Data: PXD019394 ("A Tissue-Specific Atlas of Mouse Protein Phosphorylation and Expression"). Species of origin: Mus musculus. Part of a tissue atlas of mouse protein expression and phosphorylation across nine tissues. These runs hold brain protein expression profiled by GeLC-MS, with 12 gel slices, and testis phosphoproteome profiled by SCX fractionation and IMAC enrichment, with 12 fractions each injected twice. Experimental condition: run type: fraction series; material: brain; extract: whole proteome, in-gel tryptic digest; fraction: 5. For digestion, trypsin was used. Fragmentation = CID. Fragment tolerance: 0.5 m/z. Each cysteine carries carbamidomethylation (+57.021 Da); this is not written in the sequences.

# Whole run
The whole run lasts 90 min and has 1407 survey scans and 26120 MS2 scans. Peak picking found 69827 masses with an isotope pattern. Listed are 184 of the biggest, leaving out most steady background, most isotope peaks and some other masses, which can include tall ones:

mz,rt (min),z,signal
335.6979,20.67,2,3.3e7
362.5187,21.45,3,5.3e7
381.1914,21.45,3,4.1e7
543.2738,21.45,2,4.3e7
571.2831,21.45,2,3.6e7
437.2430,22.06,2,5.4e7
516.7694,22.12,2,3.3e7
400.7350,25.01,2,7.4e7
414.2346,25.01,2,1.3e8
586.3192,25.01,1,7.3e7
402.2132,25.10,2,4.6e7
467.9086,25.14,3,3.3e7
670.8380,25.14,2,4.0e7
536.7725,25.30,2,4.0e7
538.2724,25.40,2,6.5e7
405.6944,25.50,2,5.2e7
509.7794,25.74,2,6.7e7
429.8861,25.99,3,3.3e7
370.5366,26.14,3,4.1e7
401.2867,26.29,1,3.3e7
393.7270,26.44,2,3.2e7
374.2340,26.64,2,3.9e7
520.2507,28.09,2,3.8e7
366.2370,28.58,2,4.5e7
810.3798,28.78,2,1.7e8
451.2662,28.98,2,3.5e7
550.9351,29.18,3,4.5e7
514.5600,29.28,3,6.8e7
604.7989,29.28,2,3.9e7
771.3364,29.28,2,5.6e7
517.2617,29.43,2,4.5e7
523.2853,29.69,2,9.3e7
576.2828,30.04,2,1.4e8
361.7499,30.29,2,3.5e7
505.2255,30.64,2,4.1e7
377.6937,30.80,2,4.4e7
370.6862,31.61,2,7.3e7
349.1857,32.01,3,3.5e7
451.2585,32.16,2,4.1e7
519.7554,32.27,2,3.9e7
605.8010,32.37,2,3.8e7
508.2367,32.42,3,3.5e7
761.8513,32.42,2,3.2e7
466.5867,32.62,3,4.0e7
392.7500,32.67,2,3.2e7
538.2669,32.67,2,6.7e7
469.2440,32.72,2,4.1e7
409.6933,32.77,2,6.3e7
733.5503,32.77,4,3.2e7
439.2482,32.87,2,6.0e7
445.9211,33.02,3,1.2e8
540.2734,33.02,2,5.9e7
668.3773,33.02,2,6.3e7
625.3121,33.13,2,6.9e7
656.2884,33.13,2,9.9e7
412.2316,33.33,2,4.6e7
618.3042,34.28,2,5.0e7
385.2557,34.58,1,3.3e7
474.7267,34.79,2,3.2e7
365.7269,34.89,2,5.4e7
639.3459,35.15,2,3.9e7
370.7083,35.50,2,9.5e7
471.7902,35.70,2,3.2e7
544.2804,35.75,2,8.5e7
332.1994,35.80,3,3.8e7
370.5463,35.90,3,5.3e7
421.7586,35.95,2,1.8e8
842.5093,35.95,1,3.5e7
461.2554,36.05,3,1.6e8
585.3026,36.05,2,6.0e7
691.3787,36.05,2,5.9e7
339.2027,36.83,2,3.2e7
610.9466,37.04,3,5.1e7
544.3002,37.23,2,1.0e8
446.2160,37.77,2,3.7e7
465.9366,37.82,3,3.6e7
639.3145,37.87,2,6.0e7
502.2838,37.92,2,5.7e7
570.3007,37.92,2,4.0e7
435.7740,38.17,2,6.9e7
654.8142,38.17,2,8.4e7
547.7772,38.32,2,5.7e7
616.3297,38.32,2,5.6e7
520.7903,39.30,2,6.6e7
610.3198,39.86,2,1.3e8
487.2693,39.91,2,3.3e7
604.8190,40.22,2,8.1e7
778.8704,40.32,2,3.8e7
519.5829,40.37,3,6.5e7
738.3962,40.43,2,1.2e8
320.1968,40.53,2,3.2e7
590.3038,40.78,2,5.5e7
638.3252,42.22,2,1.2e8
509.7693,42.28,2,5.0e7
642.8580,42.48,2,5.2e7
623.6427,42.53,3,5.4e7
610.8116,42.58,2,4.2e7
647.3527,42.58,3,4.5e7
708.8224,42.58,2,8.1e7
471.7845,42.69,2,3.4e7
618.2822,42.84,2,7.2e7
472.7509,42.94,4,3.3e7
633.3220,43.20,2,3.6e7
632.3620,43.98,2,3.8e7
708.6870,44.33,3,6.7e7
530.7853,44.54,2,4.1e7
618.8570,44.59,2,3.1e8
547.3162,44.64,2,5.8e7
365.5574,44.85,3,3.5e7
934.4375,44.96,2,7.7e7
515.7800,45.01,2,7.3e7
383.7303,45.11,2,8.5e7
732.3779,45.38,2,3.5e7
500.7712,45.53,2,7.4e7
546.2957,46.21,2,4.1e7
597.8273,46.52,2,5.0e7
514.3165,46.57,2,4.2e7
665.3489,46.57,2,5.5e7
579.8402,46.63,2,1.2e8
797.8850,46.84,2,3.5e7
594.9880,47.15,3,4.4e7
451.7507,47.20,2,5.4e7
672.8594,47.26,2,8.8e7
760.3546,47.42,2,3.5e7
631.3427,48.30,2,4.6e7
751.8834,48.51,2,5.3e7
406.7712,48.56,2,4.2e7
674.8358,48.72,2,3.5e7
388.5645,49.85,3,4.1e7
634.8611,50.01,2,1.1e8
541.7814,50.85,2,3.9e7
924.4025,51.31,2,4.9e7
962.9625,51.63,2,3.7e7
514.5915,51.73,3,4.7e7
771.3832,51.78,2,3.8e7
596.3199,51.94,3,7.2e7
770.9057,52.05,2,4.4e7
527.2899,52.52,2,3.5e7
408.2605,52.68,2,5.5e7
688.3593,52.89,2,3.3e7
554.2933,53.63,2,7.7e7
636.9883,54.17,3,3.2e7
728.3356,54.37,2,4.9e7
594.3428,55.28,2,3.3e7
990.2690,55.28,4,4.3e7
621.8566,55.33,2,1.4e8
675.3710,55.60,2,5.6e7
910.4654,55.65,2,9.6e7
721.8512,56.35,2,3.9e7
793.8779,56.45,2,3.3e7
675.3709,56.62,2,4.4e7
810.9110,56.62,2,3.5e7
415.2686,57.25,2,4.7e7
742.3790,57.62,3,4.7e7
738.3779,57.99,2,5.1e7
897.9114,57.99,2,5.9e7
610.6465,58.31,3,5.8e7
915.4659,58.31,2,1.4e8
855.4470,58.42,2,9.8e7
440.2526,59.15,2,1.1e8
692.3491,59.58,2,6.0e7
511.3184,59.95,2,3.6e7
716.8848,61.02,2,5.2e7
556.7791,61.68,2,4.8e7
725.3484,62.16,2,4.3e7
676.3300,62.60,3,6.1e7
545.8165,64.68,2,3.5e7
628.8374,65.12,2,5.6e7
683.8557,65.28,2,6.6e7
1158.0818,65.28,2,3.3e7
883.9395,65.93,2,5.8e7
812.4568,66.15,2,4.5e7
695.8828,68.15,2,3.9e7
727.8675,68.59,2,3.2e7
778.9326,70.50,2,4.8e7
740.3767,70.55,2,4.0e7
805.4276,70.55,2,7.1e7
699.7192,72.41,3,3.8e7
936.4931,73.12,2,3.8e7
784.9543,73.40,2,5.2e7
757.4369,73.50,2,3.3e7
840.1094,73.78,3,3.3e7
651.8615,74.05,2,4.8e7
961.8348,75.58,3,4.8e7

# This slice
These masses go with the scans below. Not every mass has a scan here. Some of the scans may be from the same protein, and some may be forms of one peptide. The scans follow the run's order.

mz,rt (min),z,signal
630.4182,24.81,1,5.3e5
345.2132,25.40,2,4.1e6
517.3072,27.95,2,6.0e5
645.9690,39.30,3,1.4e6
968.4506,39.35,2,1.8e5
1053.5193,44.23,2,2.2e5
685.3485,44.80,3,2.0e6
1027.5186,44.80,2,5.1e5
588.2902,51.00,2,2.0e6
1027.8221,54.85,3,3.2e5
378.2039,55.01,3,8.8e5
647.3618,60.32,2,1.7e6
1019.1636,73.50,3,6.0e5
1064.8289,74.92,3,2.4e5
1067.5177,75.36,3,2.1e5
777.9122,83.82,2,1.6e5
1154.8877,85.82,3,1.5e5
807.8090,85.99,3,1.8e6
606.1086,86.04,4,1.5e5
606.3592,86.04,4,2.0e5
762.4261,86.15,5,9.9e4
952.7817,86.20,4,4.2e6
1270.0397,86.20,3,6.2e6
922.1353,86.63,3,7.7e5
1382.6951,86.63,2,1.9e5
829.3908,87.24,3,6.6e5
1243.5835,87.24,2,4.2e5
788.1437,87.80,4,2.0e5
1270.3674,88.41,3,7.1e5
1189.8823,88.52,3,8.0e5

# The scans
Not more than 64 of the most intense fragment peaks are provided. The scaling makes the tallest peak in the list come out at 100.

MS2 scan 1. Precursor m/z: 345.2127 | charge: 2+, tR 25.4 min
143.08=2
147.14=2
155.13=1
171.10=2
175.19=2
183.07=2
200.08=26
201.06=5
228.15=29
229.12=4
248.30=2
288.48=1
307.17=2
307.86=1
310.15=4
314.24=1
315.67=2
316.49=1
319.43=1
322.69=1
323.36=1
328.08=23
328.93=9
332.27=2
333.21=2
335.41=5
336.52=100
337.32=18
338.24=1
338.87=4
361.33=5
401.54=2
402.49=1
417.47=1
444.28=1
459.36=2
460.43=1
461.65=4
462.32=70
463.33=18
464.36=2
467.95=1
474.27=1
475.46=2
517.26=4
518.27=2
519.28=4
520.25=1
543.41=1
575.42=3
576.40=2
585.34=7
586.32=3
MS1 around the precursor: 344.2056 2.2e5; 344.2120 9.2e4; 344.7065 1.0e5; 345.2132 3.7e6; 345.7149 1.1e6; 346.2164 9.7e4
Putative peptide: AVGTITK (65%); LGLASTK (30%)
Different peptides fit this precursor.
From: GTP-binding protein 1 (Gtpbp1, O08582), if the peptide is right
Interpreted peaks (first sequence):
mz,ion
336.52,p-H2O++
462.32,y4
228.15,b3
200.08,a3
463.33,y4 isotope
361.33,y3
519.28,y5
171.10,b2
147.14,y1
520.25,y5 isotope

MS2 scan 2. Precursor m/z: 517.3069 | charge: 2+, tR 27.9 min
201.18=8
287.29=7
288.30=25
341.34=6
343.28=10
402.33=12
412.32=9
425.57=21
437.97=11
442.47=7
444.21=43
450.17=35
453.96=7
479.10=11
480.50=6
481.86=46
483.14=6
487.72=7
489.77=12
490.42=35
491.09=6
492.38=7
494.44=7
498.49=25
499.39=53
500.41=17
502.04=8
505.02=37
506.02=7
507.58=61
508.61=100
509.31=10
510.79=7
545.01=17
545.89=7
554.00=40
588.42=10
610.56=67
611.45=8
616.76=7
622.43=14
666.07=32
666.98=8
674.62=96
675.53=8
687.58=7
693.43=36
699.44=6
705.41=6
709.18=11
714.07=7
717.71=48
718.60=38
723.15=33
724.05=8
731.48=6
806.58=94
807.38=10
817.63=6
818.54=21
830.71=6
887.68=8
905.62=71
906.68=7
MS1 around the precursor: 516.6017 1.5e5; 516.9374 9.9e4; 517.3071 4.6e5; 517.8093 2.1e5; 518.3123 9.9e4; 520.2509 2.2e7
Putative peptide: KVIASMTVGK (80%); KVIAAM[+15.9949]TVGK (15%)
Different peptides fit this precursor.
From: AP-1 complex subunit beta-1 (Ap1b1, O35643), if the peptide is right
Interpreted peaks (first sequence):
mz,ion
508.61,p-H2O++
806.58,y8
905.62,y9
499.39,b5
693.43,y7
500.41,b5 isotope
622.43,y6
412.32,b4
906.68,y9 isotope
830.71,b8
731.48,b7
341.34,b3

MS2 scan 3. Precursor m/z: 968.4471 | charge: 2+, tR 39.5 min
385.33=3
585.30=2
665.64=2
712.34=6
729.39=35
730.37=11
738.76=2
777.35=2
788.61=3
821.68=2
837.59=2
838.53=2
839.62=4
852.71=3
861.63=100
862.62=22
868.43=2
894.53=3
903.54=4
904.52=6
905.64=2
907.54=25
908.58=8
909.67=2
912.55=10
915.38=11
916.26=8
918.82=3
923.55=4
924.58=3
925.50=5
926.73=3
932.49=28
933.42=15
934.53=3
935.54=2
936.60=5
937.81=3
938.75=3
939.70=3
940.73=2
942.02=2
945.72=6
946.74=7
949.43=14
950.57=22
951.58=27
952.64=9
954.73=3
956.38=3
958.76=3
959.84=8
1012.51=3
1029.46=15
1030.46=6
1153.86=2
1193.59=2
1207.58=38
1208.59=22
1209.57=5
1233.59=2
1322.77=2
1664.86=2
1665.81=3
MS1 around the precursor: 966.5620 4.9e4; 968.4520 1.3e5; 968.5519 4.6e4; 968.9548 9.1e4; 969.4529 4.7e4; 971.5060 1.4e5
Putative peptide: RDNEVDGQDYHFVVSR (99%)
From: Disks large homolog 3 (Dlg3, P70175)
Interpreted peaks:
mz,ion
1207.58,y10
729.39,b6
907.54,y7
1208.59,y10 isotope
1029.46,b9
730.37,b6 isotope
908.58,y7 isotope
712.34,b6-NH3
1030.46,b9 isotope
1012.51,b9-NH3
1665.81,y14 isotope
1664.86,y14
1322.77,y11

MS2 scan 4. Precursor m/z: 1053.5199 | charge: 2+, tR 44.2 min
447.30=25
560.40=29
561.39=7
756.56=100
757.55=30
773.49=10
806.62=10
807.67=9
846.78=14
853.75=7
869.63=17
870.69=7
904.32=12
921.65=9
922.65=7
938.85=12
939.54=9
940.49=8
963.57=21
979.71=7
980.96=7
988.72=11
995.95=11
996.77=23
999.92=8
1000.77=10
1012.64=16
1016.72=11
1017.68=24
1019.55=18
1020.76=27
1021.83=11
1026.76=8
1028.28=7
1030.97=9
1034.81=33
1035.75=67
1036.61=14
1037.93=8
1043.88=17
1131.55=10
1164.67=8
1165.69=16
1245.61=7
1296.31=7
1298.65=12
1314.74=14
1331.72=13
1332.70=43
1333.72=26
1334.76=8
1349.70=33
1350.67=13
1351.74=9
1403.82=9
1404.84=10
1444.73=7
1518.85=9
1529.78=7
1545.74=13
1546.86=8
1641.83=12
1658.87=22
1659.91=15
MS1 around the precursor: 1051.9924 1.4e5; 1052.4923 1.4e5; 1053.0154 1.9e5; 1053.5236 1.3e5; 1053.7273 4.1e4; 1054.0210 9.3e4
Putative peptide: VTQATSNASNDM[+15.9949]LPVITGNR selected as M+1 (90%); VTQATSN[+0.9840]ASNDM[+15.9949]LPVITGNR (5%)
Deamidation and a 13C precursor both add about 1 Da.
From: a variant or close relative of Inositol polyphosphate-4-phosphatase type I A (Inpp4a, Q9EPW0)
Interpreted peaks (first sequence):
mz,ion
756.56,y7
1332.70,y12
1349.70,b13
757.55,y7 isotope
560.40,y5
1333.72,y12 isotope
447.30,y4
1658.87,b16
869.63,y8
1659.91,b16 isotope
1314.74,y12-H2O
1331.72,b13-H2O
1545.74,b15
1350.67,b13 isotope
1641.83,b16-NH3
1016.72,y9
1404.84,y13 isotope
773.49,b8
1131.55,y10
1403.82,y13
1546.86,b15 isotope
1245.61,y11
561.39,y5 isotope
853.75,y16++
870.69,y8 isotope

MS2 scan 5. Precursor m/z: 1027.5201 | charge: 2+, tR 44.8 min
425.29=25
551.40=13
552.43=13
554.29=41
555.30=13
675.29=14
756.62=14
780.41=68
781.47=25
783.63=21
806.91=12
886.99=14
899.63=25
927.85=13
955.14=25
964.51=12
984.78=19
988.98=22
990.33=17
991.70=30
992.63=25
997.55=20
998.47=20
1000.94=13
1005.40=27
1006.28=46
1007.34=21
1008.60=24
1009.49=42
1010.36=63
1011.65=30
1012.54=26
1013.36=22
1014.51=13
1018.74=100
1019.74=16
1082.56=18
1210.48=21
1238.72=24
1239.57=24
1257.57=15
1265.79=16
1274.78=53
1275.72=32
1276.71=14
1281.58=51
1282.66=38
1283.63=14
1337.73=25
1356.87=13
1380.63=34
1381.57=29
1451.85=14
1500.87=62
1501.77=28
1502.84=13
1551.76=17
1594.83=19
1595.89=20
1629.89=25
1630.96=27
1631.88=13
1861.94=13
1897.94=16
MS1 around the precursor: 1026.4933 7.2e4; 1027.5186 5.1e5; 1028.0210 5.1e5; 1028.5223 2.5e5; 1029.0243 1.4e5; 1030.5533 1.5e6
Putative peptide: AGQSVTIVAQYRPEEYSR (90%)
From: Disks large homolog 3 (Dlg3, P70175)
Interpreted peaks:
mz,ion
1018.74,p-H2O++
780.41,y6
1500.87,b14
1274.78,b12
554.29,y4
1275.72,b12 isotope
1501.77,b14 isotope
1630.96,b15 isotope
899.63,y15++
425.29,y3 or b5-H2O
781.47,y6 isotope
1629.89,b15
1595.89,y13-NH3 isotope
1594.83,y13-NH3
1082.56,y8-NH3
756.62,b8
1861.94,b17-H2O
555.30,y4 isotope

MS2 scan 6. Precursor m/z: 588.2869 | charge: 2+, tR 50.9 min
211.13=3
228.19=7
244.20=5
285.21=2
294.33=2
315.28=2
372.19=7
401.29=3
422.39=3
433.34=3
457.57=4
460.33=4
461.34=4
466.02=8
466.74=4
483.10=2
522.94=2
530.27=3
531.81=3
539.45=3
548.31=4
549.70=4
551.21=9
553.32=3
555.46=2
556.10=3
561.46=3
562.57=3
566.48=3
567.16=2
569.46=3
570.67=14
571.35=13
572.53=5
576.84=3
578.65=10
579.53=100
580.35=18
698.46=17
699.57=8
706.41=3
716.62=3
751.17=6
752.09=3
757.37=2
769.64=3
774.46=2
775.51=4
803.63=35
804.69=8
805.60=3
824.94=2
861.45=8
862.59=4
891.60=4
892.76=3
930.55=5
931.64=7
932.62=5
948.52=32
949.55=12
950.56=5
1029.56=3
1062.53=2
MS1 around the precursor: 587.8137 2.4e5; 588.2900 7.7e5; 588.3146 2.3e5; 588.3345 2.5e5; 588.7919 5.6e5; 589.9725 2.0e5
Putative peptide: LNSYFEQFK (95%)
From: a variant or close relative of Inositol polyphosphate-4-phosphatase type I A (Inpp4a, Q9EPW0)
Interpreted peaks:
mz,ion
579.53,p-H2O++
948.52,y7
698.46,y5
949.55,y7 isotope
551.21,y4
699.57,y5 isotope
861.45,y6
228.19,b2
930.55,y7-H2O
460.33,b4-H2O
862.59,y6 isotope
422.39,y3
211.13,b2-NH3
1029.56,b8
531.81,y8++
294.33,y2
315.28,b3
1062.53,y8

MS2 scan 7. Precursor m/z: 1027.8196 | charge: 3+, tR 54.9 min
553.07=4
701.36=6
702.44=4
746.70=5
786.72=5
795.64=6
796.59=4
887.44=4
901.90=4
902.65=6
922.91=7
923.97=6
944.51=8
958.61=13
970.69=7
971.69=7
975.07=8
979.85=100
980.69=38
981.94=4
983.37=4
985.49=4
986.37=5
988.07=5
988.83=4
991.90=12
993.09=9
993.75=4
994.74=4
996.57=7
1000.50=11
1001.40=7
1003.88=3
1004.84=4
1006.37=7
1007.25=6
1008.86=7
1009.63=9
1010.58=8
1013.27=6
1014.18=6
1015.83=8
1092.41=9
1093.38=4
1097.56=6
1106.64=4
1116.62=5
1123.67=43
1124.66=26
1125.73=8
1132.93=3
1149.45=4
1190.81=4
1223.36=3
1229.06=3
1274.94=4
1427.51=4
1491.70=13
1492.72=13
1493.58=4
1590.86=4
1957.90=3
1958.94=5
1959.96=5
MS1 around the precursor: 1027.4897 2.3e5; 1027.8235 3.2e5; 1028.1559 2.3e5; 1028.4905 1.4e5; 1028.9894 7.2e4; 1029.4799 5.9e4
Putative peptide: KQAQVATGGGPGAPPGSQ[+0.9840]PDYSAAWAEYYR (70%)
From: Far upstream element-binding protein 2 (Khsrp, Q3U0V1), if the peptide is right
Interpreted peaks:
mz,ion
979.85,y17++
1123.67,b13
1124.66,b13 isotope
1492.72,y12 isotope
1491.70,y12
958.61,y7
1092.41,y20++
701.36,y5
1116.62,y9
1959.96,y17 isotope
1958.94,y17
1590.86,b18
1106.64,b13-NH3
887.44,y6

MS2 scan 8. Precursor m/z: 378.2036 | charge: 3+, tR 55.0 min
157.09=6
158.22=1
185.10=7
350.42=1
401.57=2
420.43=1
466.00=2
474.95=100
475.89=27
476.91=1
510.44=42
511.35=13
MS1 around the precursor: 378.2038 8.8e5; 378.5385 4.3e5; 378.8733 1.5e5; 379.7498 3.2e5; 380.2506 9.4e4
Putative peptide: LAFLMHSWK (80%)
From: Cysteine--tRNA ligase, cytoplasmic (Cars1, Q9ER72), if the peptide is right
Interpreted peaks:
mz,ion
474.95,y7++
510.44,y8++
185.10,b2
157.09,a2

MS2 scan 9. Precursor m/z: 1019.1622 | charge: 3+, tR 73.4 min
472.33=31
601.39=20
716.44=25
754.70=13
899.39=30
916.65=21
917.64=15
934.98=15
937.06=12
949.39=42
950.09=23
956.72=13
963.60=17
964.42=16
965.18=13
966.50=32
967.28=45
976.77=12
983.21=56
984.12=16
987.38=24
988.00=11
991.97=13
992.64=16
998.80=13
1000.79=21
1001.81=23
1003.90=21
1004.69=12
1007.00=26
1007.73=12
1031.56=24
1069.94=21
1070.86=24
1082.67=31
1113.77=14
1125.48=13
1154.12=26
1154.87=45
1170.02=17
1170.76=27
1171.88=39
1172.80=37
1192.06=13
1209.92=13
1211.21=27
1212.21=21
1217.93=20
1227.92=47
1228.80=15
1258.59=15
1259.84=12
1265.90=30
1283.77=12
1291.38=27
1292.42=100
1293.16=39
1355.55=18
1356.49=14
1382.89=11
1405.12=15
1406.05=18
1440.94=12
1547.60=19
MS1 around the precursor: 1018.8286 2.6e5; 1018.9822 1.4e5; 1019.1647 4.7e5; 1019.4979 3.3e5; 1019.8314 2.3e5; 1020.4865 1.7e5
Putative peptide: KYPN[+0.9840]KYESVIATLCENLDSLDEPEAR (55%); KYPNKYESVIATLCENLDSLDEPEAR selected as M+1 (30%)
Deamidation and a 13C precursor both add about 1 Da.
From: AP-1 complex subunit beta-1 (Ap1b1, O35643)
Interpreted peaks (first sequence):
mz,ion
1292.42,b22++
1227.92,b21++
472.33,y4
899.39,b15++ or y8-NH3
1170.76,b20++
716.44,y6
1031.56,y9
1070.86,b18++
916.65,y8
601.39,y5
1547.60,y13
1406.05,b24++
1258.59,y11
917.64,y8 isotope
956.72,b16++
1283.77,b22-H2O++
976.77,y25+++
1382.89,y24++

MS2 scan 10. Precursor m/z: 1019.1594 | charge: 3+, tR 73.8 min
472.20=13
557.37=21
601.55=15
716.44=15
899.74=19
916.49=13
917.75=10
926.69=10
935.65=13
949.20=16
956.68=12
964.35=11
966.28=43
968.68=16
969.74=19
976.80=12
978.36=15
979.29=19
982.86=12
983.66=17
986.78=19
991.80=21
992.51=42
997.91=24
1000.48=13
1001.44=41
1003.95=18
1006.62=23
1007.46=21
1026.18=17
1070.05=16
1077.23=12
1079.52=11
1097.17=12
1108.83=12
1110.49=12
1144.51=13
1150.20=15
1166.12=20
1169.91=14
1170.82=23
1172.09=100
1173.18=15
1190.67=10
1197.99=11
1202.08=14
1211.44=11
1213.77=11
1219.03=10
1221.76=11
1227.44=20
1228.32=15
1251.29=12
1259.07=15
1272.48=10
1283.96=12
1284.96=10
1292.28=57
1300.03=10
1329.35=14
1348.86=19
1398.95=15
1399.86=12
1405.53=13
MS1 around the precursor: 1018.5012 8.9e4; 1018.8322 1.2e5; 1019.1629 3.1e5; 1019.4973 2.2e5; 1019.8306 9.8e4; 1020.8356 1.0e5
Putative peptide: KYPN[+0.9840]KYESVIATLCENLDSLDEPEAR (35%); KYPNKYESVIATLCENLDSLDEPEAR selected as M+1 (20%); KYPNKYESVIATLCEN[+0.9840]LDSLDEPEAR (15%)
From: AP-1 complex subunit beta-1 (Ap1b1, O35643), if the peptide is right
Interpreted peaks (first sequence):
mz,ion
1292.28,b22++
1170.82,b20++
899.74,b15++
716.44,y6
472.20,y4
916.49,y8
1144.51,y10
1110.49,b9
956.68,b16++

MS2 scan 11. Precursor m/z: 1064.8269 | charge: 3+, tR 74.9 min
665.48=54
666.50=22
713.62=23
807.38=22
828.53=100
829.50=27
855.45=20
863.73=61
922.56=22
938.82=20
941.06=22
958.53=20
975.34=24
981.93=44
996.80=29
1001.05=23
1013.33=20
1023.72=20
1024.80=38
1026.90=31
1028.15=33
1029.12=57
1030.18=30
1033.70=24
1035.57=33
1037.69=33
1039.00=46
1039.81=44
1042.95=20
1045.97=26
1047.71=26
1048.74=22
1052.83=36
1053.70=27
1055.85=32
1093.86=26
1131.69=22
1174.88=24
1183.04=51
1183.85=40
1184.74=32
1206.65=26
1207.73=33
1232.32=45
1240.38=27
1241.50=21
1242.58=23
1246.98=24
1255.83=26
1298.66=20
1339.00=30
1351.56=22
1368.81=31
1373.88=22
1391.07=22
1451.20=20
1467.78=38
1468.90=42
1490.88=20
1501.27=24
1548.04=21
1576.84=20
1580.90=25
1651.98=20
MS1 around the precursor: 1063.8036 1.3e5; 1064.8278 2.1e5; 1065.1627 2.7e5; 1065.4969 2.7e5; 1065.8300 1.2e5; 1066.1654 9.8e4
Putative peptide: EALVNWDPVDQTVLANEQVNEYGCSWR (90%)
From: Probable leucine--tRNA ligase, mitochondrial (Lars2, Q8VDC0)
Interpreted peaks:
mz,ion
828.53,y6 or b7
863.73,y14++
665.48,y5
1183.04,y20++ or b21++
1468.90,b13 isotope
1024.80,b9
1467.78,b13
1052.83,b19-H2O++
1368.81,b12
1255.83,b22-H2O++
1580.90,b14
713.62,b6
1391.07,y23++
666.50,y5 isotope
1651.98,b15
1298.66,y10

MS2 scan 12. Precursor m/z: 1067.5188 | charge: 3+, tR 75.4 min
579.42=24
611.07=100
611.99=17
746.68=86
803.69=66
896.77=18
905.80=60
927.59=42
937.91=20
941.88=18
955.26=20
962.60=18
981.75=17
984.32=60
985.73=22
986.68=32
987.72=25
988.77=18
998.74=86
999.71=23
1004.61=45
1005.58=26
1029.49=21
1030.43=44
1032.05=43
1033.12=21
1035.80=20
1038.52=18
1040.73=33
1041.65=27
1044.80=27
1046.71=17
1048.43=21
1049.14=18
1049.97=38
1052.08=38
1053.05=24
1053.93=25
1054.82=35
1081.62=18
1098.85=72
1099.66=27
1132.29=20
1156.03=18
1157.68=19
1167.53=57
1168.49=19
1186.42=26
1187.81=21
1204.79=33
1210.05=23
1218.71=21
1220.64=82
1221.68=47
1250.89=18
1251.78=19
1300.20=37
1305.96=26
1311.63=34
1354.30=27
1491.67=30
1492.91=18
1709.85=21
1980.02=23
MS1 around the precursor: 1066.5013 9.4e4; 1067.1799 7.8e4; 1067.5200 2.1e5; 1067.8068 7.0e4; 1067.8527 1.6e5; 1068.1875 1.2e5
Putative peptide: GGTSPYNTLIAESVGFN[+0.9840]PSSPPVFNSPGSYR (60%); GGTSPYNTLIAESVGFNPSSPPVFNSPGSYR selected as M+1 (20%)
Deamidation and a 13C precursor both add about 1 Da.
From: Adhesion G protein-coupled receptor L1 (Adgrl1, Q80TR1), if the peptide is right
Interpreted peaks (first sequence):
mz,ion
611.07,y11++
746.68,y14++
1220.64,y11
1098.85,y21++
803.69,y15++
905.80,y17++
1221.68,y11 isotope
1004.61,b10
927.59,y8
1311.63,b26++
1204.79,b12
1491.67,y14
1005.58,b10 isotope
579.42,y5
1980.02,y19-NH3
1709.85,b17
1156.03,y22++

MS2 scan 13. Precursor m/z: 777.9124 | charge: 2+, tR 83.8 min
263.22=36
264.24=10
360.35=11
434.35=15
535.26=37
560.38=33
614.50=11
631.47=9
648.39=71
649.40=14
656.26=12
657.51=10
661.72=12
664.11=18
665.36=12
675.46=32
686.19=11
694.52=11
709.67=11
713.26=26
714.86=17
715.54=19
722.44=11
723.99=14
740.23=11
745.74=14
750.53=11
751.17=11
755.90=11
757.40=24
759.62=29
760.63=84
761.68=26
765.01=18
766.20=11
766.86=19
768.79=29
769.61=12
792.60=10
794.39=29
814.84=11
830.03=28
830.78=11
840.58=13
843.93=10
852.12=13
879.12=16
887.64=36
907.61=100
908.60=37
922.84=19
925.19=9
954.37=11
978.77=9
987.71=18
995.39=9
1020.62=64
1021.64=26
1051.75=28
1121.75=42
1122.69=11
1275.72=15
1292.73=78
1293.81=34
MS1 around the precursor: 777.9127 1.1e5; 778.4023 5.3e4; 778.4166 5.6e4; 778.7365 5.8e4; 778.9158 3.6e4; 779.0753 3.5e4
Putative peptide: HLDLSDLILTGNPF (85%)
From: BDNF/NT-3 growth factors receptor (Ntrk2, P15209)
Interpreted peaks:
mz,ion
907.61,b8
1292.73,b12
648.39,y6
1020.62,b9
1121.75,b10
908.60,b8 isotope
535.26,y5
263.22,y2
1293.81,b12 isotope
794.39,b7
1021.64,b9 isotope
1275.72,b12-NH3
434.35,y4
649.40,y6 isotope
1122.69,b10 isotope

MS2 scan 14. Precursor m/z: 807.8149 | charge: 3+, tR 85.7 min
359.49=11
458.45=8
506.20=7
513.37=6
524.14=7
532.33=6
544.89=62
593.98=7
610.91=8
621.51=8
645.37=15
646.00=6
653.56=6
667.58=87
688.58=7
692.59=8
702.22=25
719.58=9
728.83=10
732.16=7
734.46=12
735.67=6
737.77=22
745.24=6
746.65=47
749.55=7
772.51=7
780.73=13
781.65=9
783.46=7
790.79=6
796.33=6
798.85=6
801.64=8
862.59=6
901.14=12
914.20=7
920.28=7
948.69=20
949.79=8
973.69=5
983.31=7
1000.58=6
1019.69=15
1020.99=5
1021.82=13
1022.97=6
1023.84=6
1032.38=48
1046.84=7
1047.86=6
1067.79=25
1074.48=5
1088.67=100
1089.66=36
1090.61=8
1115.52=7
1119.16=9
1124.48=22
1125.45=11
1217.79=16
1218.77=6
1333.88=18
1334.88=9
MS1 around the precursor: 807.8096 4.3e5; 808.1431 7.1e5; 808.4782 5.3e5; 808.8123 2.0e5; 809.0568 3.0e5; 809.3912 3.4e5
Putative peptide: KLAPPLVTLLSAEPELQYVALR (90%)
From: AP-1 complex subunit beta-1 (Ap1b1, O35643)
Interpreted peaks:
mz,ion
1088.67,y9
667.58,b13++
544.89,y9++
1032.38,b19++
1089.66,y9 isotope
1067.79,b20++
1124.48,b21++
1333.88,b13
1217.79,y10
780.73,b15++
901.14,b17++
359.49,y3
719.58,b7
1334.88,b13 isotope
801.64,y14++
458.45,y4
621.51,y5
593.98,b12-H2O++
524.14,b10++
688.58,y12++
1046.84,b10
749.55,y6
1218.77,y10 isotope
862.59,y7

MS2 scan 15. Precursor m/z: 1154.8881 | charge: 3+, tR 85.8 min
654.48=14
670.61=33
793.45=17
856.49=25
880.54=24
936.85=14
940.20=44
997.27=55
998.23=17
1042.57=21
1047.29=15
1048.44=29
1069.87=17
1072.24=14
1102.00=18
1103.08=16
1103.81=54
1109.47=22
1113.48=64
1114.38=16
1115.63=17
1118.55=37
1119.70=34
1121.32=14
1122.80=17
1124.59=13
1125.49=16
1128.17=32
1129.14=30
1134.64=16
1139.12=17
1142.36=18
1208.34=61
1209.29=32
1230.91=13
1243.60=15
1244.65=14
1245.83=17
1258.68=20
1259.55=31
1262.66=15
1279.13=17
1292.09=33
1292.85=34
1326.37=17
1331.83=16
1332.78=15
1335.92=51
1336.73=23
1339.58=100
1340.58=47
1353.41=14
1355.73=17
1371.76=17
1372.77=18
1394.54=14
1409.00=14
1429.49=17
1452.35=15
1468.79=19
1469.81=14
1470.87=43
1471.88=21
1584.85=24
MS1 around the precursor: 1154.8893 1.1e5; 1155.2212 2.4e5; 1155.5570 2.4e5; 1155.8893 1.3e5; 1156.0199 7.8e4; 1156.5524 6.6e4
Putative peptide: DWYEQASPAPLLVNPEALEPSLSVN[+0.9840]GSDGMFK (80%)
From: Disks large homolog 3 (Dlg3, P70175), if the peptide is right
Interpreted peaks:
mz,ion
1339.58,y13
1208.34,y23++
997.27,y19++
1335.92,y26++
1340.58,y13 isotope
940.20,y18++
1470.87,b13
1292.09,y25++
670.61,y13++
1048.44,b9
856.49,y8
1584.85,b14
880.54,b7
1042.57,y10
1471.88,b13 isotope
1258.68,b11
1468.79,y14
1372.77,b12 isotope
1245.83,b23-H2O++
793.45,b6
1371.76,b12
1243.60,y24++
1469.81,y14 isotope

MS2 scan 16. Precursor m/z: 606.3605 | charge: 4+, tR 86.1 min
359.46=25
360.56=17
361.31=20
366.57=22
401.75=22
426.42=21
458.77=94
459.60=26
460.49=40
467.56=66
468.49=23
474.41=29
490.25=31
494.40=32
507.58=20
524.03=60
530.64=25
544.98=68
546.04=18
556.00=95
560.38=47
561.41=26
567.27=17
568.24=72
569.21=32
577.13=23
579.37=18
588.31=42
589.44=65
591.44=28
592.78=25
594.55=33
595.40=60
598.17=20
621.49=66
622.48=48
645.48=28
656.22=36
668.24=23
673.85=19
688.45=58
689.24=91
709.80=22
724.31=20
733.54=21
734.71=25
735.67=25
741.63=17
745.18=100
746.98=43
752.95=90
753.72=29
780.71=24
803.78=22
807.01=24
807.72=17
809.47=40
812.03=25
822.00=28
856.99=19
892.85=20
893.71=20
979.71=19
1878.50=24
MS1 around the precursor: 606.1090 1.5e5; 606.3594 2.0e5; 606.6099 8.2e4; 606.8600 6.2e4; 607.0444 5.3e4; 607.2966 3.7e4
Putative peptide: KLAPPLVTLLSAEPELQYVALR selected as M+1 (90%)
From: AP-1 complex subunit beta-1 (Ap1b1, O35643)
Interpreted peaks:
mz,ion
745.18,y13++
544.98,y9++
467.56,b9++
621.49,y5
524.03,b10++
688.45,y12++
359.46,y3
780.71,b15++
567.27,b11++

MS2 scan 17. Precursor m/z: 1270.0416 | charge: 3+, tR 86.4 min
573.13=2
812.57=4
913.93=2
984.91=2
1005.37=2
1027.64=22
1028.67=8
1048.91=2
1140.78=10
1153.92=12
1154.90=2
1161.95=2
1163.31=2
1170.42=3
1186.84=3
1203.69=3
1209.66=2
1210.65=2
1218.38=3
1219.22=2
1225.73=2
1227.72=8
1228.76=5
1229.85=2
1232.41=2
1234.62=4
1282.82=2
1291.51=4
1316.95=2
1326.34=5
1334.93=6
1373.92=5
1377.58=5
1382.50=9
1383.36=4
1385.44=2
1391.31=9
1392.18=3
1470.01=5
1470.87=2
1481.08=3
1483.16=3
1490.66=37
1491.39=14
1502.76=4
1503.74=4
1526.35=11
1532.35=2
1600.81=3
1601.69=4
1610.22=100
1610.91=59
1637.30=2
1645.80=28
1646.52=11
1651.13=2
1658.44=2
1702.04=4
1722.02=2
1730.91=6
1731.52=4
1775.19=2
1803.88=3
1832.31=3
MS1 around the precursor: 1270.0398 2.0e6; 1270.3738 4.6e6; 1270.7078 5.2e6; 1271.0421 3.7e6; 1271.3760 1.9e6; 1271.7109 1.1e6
Putative peptide: NSFGLAPAAPLQVHVPLSPNQTVEISLPLNTVGSVLK (90%)
From: AP-1 complex subunit beta-1 (Ap1b1, O35643)
Interpreted peaks:
mz,ion
1610.22,y31++
1490.66,y28++
1645.80,y32++
1027.64,y10
1153.92,y22++
1526.35,y29++
1140.78,y11
1391.31,b27++
1382.50,b27-H2O++
1227.72,y12
1028.67,y10 isotope
1334.93,b26++
1228.76,y12 isotope
1470.01,y14
1702.04,y33++
1234.62,b24++
1503.74,b15 isotope
1291.51,b25++
1502.76,b15
1170.42,b23++
1385.44,y26++
1005.37,y19++
1048.91,y20++
1470.87,y14 isotope

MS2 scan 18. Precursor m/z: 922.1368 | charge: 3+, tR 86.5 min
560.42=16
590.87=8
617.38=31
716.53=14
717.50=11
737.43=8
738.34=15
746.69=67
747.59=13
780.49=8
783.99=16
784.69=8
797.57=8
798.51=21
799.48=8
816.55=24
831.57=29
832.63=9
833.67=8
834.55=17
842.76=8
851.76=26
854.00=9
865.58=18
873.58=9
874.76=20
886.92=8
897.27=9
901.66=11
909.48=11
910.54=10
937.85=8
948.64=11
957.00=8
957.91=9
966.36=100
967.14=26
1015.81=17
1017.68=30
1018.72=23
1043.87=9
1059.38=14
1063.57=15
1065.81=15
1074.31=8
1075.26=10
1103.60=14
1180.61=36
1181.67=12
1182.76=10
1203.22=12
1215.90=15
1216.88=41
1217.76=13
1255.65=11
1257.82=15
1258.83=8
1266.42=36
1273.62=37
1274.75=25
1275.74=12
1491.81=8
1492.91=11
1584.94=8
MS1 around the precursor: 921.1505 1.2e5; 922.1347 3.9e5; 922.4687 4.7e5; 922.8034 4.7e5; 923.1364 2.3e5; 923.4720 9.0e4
Putative peptide: SVTLSCSVGGDPLPTLYWDVGNLVSK (99%)
From: BDNF/NT-3 growth factors receptor (Ntrk2, P15209)
Interpreted peaks:
mz,ion
966.36,y18++
746.69,y13++
1216.88,b23++
1273.62,b13
1180.61,y10
1266.42,b24++
617.38,y6
1017.68,y9
831.57,y8
851.76,y15++
1274.75,b13 isotope
816.55,b8-H2O
1018.72,y9 isotope
874.76,b17++
865.58,b17-H2O++
834.55,b8
1015.81,y19++
560.42,y5
783.99,b16-H2O++
1065.81,b20-H2O++
1063.57,b11
1059.38,y20++
716.53,y7
1181.67,y10 isotope
1255.65,b13-H2O
948.64,b10
832.63,y8 isotope
873.58,b9-H2O
1584.94,b16
590.87,y10++
1491.81,y13
937.85,y17++

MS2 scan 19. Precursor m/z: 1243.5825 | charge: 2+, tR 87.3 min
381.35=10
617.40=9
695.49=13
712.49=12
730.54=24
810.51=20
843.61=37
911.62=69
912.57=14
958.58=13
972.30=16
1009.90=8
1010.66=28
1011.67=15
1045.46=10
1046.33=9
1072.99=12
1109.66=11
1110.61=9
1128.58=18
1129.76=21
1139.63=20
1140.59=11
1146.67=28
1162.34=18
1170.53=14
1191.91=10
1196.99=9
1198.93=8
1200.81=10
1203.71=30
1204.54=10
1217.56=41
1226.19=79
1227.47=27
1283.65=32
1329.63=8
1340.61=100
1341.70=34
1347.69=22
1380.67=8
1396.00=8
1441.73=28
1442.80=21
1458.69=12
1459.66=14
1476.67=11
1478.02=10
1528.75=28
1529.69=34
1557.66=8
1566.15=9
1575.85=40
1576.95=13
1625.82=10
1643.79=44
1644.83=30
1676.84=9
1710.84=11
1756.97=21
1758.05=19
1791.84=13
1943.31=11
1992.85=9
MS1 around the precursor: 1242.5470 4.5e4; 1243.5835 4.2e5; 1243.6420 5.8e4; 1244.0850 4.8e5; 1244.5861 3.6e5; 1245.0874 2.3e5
Putative peptide: DLLSDWLDSTGGSEVTDNSIFSK (99%)
From: Cysteine--tRNA ligase, cytoplasmic (Cars1, Q9ER72)
Interpreted peaks:
mz,ion
1340.61,y13
911.62,y8
1643.79,y16
1575.85,b15
843.61,b7
1341.70,y13 isotope
1283.65,y12
1644.83,y16 isotope
1203.71,b11
1010.66,y9
1146.67,b10
1528.75,y15
1441.73,y14
730.54,b6
1347.69,b13
1129.76,y21++
1442.80,y14 isotope
1756.97,y17
1139.63,y10
810.51,y7
1758.05,y17 isotope
1128.58,b10-H2O
972.30,y18++
1011.67,y9 isotope
912.57,y8 isotope
1576.95,b15 isotope
958.58,b8
1791.84,b17
695.49,y6
712.49,b6-H2O
1072.99,y20++
1458.69,b14-H2O
1476.67,b14
1140.59,y10 isotope
1045.46,b9
1204.54,b11 isotope
381.35,y3
1625.82,y16-H2O
1676.84,b16
1992.85,b19
1046.33,b9 isotope
1329.63,b13-H2O

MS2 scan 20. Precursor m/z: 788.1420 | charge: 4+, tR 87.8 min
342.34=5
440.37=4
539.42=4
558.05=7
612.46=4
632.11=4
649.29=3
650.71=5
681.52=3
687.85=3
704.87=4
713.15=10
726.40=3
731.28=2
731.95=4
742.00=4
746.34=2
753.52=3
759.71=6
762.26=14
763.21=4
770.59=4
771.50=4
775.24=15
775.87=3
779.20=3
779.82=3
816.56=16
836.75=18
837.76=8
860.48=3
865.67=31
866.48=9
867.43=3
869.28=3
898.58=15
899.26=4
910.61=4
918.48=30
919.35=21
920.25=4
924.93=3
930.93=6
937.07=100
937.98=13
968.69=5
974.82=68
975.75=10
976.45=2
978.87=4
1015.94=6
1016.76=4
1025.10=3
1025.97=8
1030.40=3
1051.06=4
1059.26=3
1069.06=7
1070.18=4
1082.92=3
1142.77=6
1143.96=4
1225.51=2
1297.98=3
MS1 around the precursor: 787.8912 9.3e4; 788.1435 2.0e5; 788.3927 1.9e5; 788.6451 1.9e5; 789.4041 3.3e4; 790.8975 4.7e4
Putative peptide: N[+0.9840]NIDVFYFSTLYPLHVLFVEDGKM[+15.9949]DR (15%); NNIDVFYFSTLYPLHVLFVEDGKM[+15.9949]DR[+0.9840] (10%); NN[+0.9840]IDVFYFSTLYPLHVLFVEDGKM[+15.9949]DR (10%)
The fragments leave the site open.
From: AP-1 complex subunit beta-1 (Ap1b1, O35643), if the peptide is right
Interpreted peaks (first sequence):
mz,ion
974.82,y16++
836.75,y14++
816.56,y20+++
898.58,y22+++
713.15,y18+++
1025.10,y17++
1225.51,y10

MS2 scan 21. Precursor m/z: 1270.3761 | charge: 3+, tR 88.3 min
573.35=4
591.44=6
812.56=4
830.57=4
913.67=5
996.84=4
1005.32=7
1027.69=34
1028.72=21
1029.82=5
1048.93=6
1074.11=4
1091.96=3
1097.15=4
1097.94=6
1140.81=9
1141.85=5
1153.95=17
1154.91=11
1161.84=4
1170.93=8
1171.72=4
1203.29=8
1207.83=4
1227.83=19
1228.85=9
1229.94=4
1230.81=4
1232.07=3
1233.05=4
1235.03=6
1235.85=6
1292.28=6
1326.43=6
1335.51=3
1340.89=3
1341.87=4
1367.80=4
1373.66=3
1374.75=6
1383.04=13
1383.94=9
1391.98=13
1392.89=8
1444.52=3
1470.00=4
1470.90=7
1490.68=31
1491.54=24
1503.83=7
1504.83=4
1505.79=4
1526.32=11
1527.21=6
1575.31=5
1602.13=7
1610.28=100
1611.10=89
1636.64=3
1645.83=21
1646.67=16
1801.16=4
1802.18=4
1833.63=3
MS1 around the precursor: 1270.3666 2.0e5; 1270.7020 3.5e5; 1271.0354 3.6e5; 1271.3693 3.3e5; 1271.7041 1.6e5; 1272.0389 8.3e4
Putative peptide: N[+0.9840]SFGLAPAAPLQVHVPLSPNQTVEISLPLNTVGSVLK (40%); NSFGLAPAAPLQ[+0.9840]VHVPLSPNQTVEISLPLNTVGSVLK (25%); NSFGLAPAAPLQVHVPLSPN[+0.9840]QTVEISLPLNTVGSVLK (10%)
The fragments leave the site open.
From: AP-1 complex subunit beta-1 (Ap1b1, O35643), if the peptide is right
Interpreted peaks (first sequence):
mz,ion
1610.28,y31++
1027.69,y10
1490.68,y28++
1028.72,y10 isotope
1645.83,y32++
1227.83,y12
1153.95,y22++
1391.98,b27++
1383.04,b27-H2O++
1526.32,y29++
1228.85,y12 isotope
1140.81,y11
1170.93,b23++
1203.29,y23++ or y35+++
1503.83,b15
1005.32,y19++
1048.93,y20++
591.44,b6
1141.85,y11 isotope
913.67,y9-NH3
1470.00,y14
1802.18,b18 isotope
812.56,b9-H2O
1504.83,b15 isotope
573.35,b6-H2O
830.57,b9
1801.16,b18
1335.51,b26++
1340.89,y13

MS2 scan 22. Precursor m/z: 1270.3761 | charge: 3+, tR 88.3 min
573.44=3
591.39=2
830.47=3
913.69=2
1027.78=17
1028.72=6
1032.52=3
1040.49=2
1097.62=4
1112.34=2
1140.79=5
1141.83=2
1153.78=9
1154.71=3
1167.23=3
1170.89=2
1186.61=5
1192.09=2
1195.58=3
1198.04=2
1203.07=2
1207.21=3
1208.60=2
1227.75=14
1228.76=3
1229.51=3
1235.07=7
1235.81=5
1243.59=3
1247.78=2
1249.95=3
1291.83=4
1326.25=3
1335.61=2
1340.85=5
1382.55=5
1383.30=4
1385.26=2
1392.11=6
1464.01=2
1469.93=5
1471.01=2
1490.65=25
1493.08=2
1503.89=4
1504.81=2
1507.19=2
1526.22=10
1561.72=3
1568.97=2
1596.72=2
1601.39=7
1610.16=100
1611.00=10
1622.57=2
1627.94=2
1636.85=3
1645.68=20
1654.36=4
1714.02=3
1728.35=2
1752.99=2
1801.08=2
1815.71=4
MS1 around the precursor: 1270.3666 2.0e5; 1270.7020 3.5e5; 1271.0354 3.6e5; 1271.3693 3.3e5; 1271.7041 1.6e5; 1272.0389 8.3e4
Compared with scan 17, the neutral mass is about 1.00 Da heavier. Recurring here: that scan's y11, y12, y14, y22++, y28++, y29++, y31++ and y32++.
Putative peptide: N[+0.9840]SFGLAPAAPLQVHVPLSPNQTVEISLPLNTVGSVLK (80%)
From: AP-1 complex subunit beta-1 (Ap1b1, O35643), if the peptide is right
Interpreted peaks:
mz,ion
1610.16,y31++
1490.65,y28++
1645.68,y32++
1027.78,y10
1227.75,y12
1526.22,y29++
1153.78,y22++
1028.72,y10 isotope
1340.85,y13
1140.79,y11
1469.93,y14
1291.83,b25++
1503.89,b15
830.47,b9
1561.72,y30++
1326.25,b26-H2O++
1714.02,b17
1228.76,y12 isotope
591.39,b6
1504.81,b15 isotope
1170.89,b23++
1568.97,y15
1141.83,y11 isotope
913.69,y9-NH3
1471.01,y14 isotope
1801.08,b18

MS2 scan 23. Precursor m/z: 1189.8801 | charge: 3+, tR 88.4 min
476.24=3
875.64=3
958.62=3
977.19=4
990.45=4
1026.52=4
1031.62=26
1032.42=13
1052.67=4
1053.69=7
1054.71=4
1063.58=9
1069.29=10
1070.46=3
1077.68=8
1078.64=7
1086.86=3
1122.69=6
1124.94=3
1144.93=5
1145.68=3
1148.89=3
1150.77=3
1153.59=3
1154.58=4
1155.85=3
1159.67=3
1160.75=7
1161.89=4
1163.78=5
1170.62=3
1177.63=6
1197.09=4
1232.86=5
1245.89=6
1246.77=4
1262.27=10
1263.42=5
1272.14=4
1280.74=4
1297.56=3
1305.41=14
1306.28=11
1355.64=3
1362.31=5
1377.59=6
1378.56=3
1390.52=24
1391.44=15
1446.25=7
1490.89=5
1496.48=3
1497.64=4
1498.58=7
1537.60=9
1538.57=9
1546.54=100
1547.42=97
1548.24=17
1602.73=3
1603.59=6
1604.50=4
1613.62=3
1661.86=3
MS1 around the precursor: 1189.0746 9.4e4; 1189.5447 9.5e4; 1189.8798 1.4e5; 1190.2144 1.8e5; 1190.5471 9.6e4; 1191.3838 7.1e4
Putative peptide: DSCLPSQGLSFSYGDILHVIN[+0.9840]ASDDEWWQAR (55%)
From: Disks large homolog 3 (Dlg3, P70175), if the peptide is right
Interpreted peaks:
mz,ion
1546.54,y27++
1031.62,y27+++
1390.52,y24++
1305.41,y22++
1069.29,y28+++
1262.27,y21++
1063.58,y18++
1537.60,y27-H2O++
1362.31,y23++
990.45,y7
476.24,b4
1661.86,b29++
958.62,b9

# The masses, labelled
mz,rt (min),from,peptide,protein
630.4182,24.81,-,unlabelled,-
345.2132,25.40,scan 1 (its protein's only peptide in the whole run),AVGTITK (uncertain),"Gtpbp1, if the peptide is right (rests on one peptide)"
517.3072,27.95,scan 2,KVIASMTVGK (uncertain),"Ap1b1, if the peptide is right"
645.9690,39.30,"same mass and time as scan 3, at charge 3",RDNEVDGQDYHFVVSR,Dlg3
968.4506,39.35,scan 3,RDNEVDGQDYHFVVSR,Dlg3
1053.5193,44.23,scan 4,VTQATSNASNDM[+15.9949]LPVITGNR selected as M+1,a variant or close relative of Inpp4a
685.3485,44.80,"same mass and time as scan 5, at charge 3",AGQSVTIVAQYRPEEYSR,Dlg3
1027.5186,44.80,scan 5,AGQSVTIVAQYRPEEYSR,Dlg3
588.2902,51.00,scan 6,LNSYFEQFK,a variant or close relative of Inpp4a
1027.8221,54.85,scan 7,KQAQVATGGGPGAPPGSQ[+0.9840]PDYSAAWAEYYR (uncertain),"Khsrp, if the peptide is right"
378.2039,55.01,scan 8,LAFLMHSWK (uncertain),"Cars1, if the peptide is right"
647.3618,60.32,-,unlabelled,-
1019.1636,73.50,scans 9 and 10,KYPN[+0.9840]KYESVIATLCENLDSLDEPEAR (uncertain),Ap1b1
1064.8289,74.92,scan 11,EALVNWDPVDQTVLANEQVNEYGCSWR,Lars2
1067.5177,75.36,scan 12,GGTSPYNTLIAESVGFN[+0.9840]PSSPPVFNSPGSYR (uncertain),"Adgrl1, if the peptide is right"
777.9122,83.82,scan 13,HLDLSDLILTGNPF,Ntrk2
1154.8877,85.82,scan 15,DWYEQASPAPLLVNPEALEPSLSVN[+0.9840]GSDGMFK (uncertain),"Dlg3, if the peptide is right"
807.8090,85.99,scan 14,KLAPPLVTLLSAEPELQYVALR,Ap1b1
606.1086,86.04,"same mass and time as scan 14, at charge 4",KLAPPLVTLLSAEPELQYVALR,Ap1b1
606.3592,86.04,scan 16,KLAPPLVTLLSAEPELQYVALR selected as M+1,Ap1b1
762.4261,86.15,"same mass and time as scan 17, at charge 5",NSFGLAPAAPLQVHVPLSPNQTVEISLPLNTVGSVLK,Ap1b1
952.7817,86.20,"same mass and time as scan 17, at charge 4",NSFGLAPAAPLQVHVPLSPNQTVEISLPLNTVGSVLK,Ap1b1
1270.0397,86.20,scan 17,NSFGLAPAAPLQVHVPLSPNQTVEISLPLNTVGSVLK,Ap1b1
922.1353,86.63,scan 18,SVTLSCSVGGDPLPTLYWDVGNLVSK,Ntrk2
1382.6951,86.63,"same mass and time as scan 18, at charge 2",SVTLSCSVGGDPLPTLYWDVGNLVSK,Ntrk2
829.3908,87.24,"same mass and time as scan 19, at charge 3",DLLSDWLDSTGGSEVTDNSIFSK,Cars1
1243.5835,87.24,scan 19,DLLSDWLDSTGGSEVTDNSIFSK,Cars1
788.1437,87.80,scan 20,N[+0.9840]NIDVFYFSTLYPLHVLFVEDGKM[+15.9949]DR (only a guess),"Ap1b1, if the peptide is right"
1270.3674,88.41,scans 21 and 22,N[+0.9840]SFGLAPAAPLQVHVPLSPNQTVEISLPLNTVGSVLK (uncertain),"Ap1b1, if the peptide is right"
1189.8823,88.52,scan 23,DSCLPSQGLSFSYGDILHVIN[+0.9840]ASDDEWWQAR (uncertain),"Dlg3, if the peptide is right"

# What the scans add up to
- Scans 3 and 5: 2 peptides of Disks large homolog 3 (Dlg3, P70175). These scans cover residues 473-490 and 696-711 of its 849 residues. Scans 15 and 23 may belong here too.
- Scans 4 and 6: 2 peptides of Inositol polyphosphate-4-phosphatase type I A (Inpp4a, Q9EPW0) or of its close relatives.
- Scans 9, 14, 16 and 17: 3 peptides of AP-1 complex subunit beta-1 (Ap1b1, O35643). These scans cover residues 283-304, 420-445 and 766-802 of its 943 residues. Scans 2, 10, 20, 21 and 22 may belong here too.
- Scans 13 and 18: 2 peptides of BDNF/NT-3 growth factors receptor (Ntrk2, P15209). These scans cover residues 137-150 and 213-238 of its 821 residues.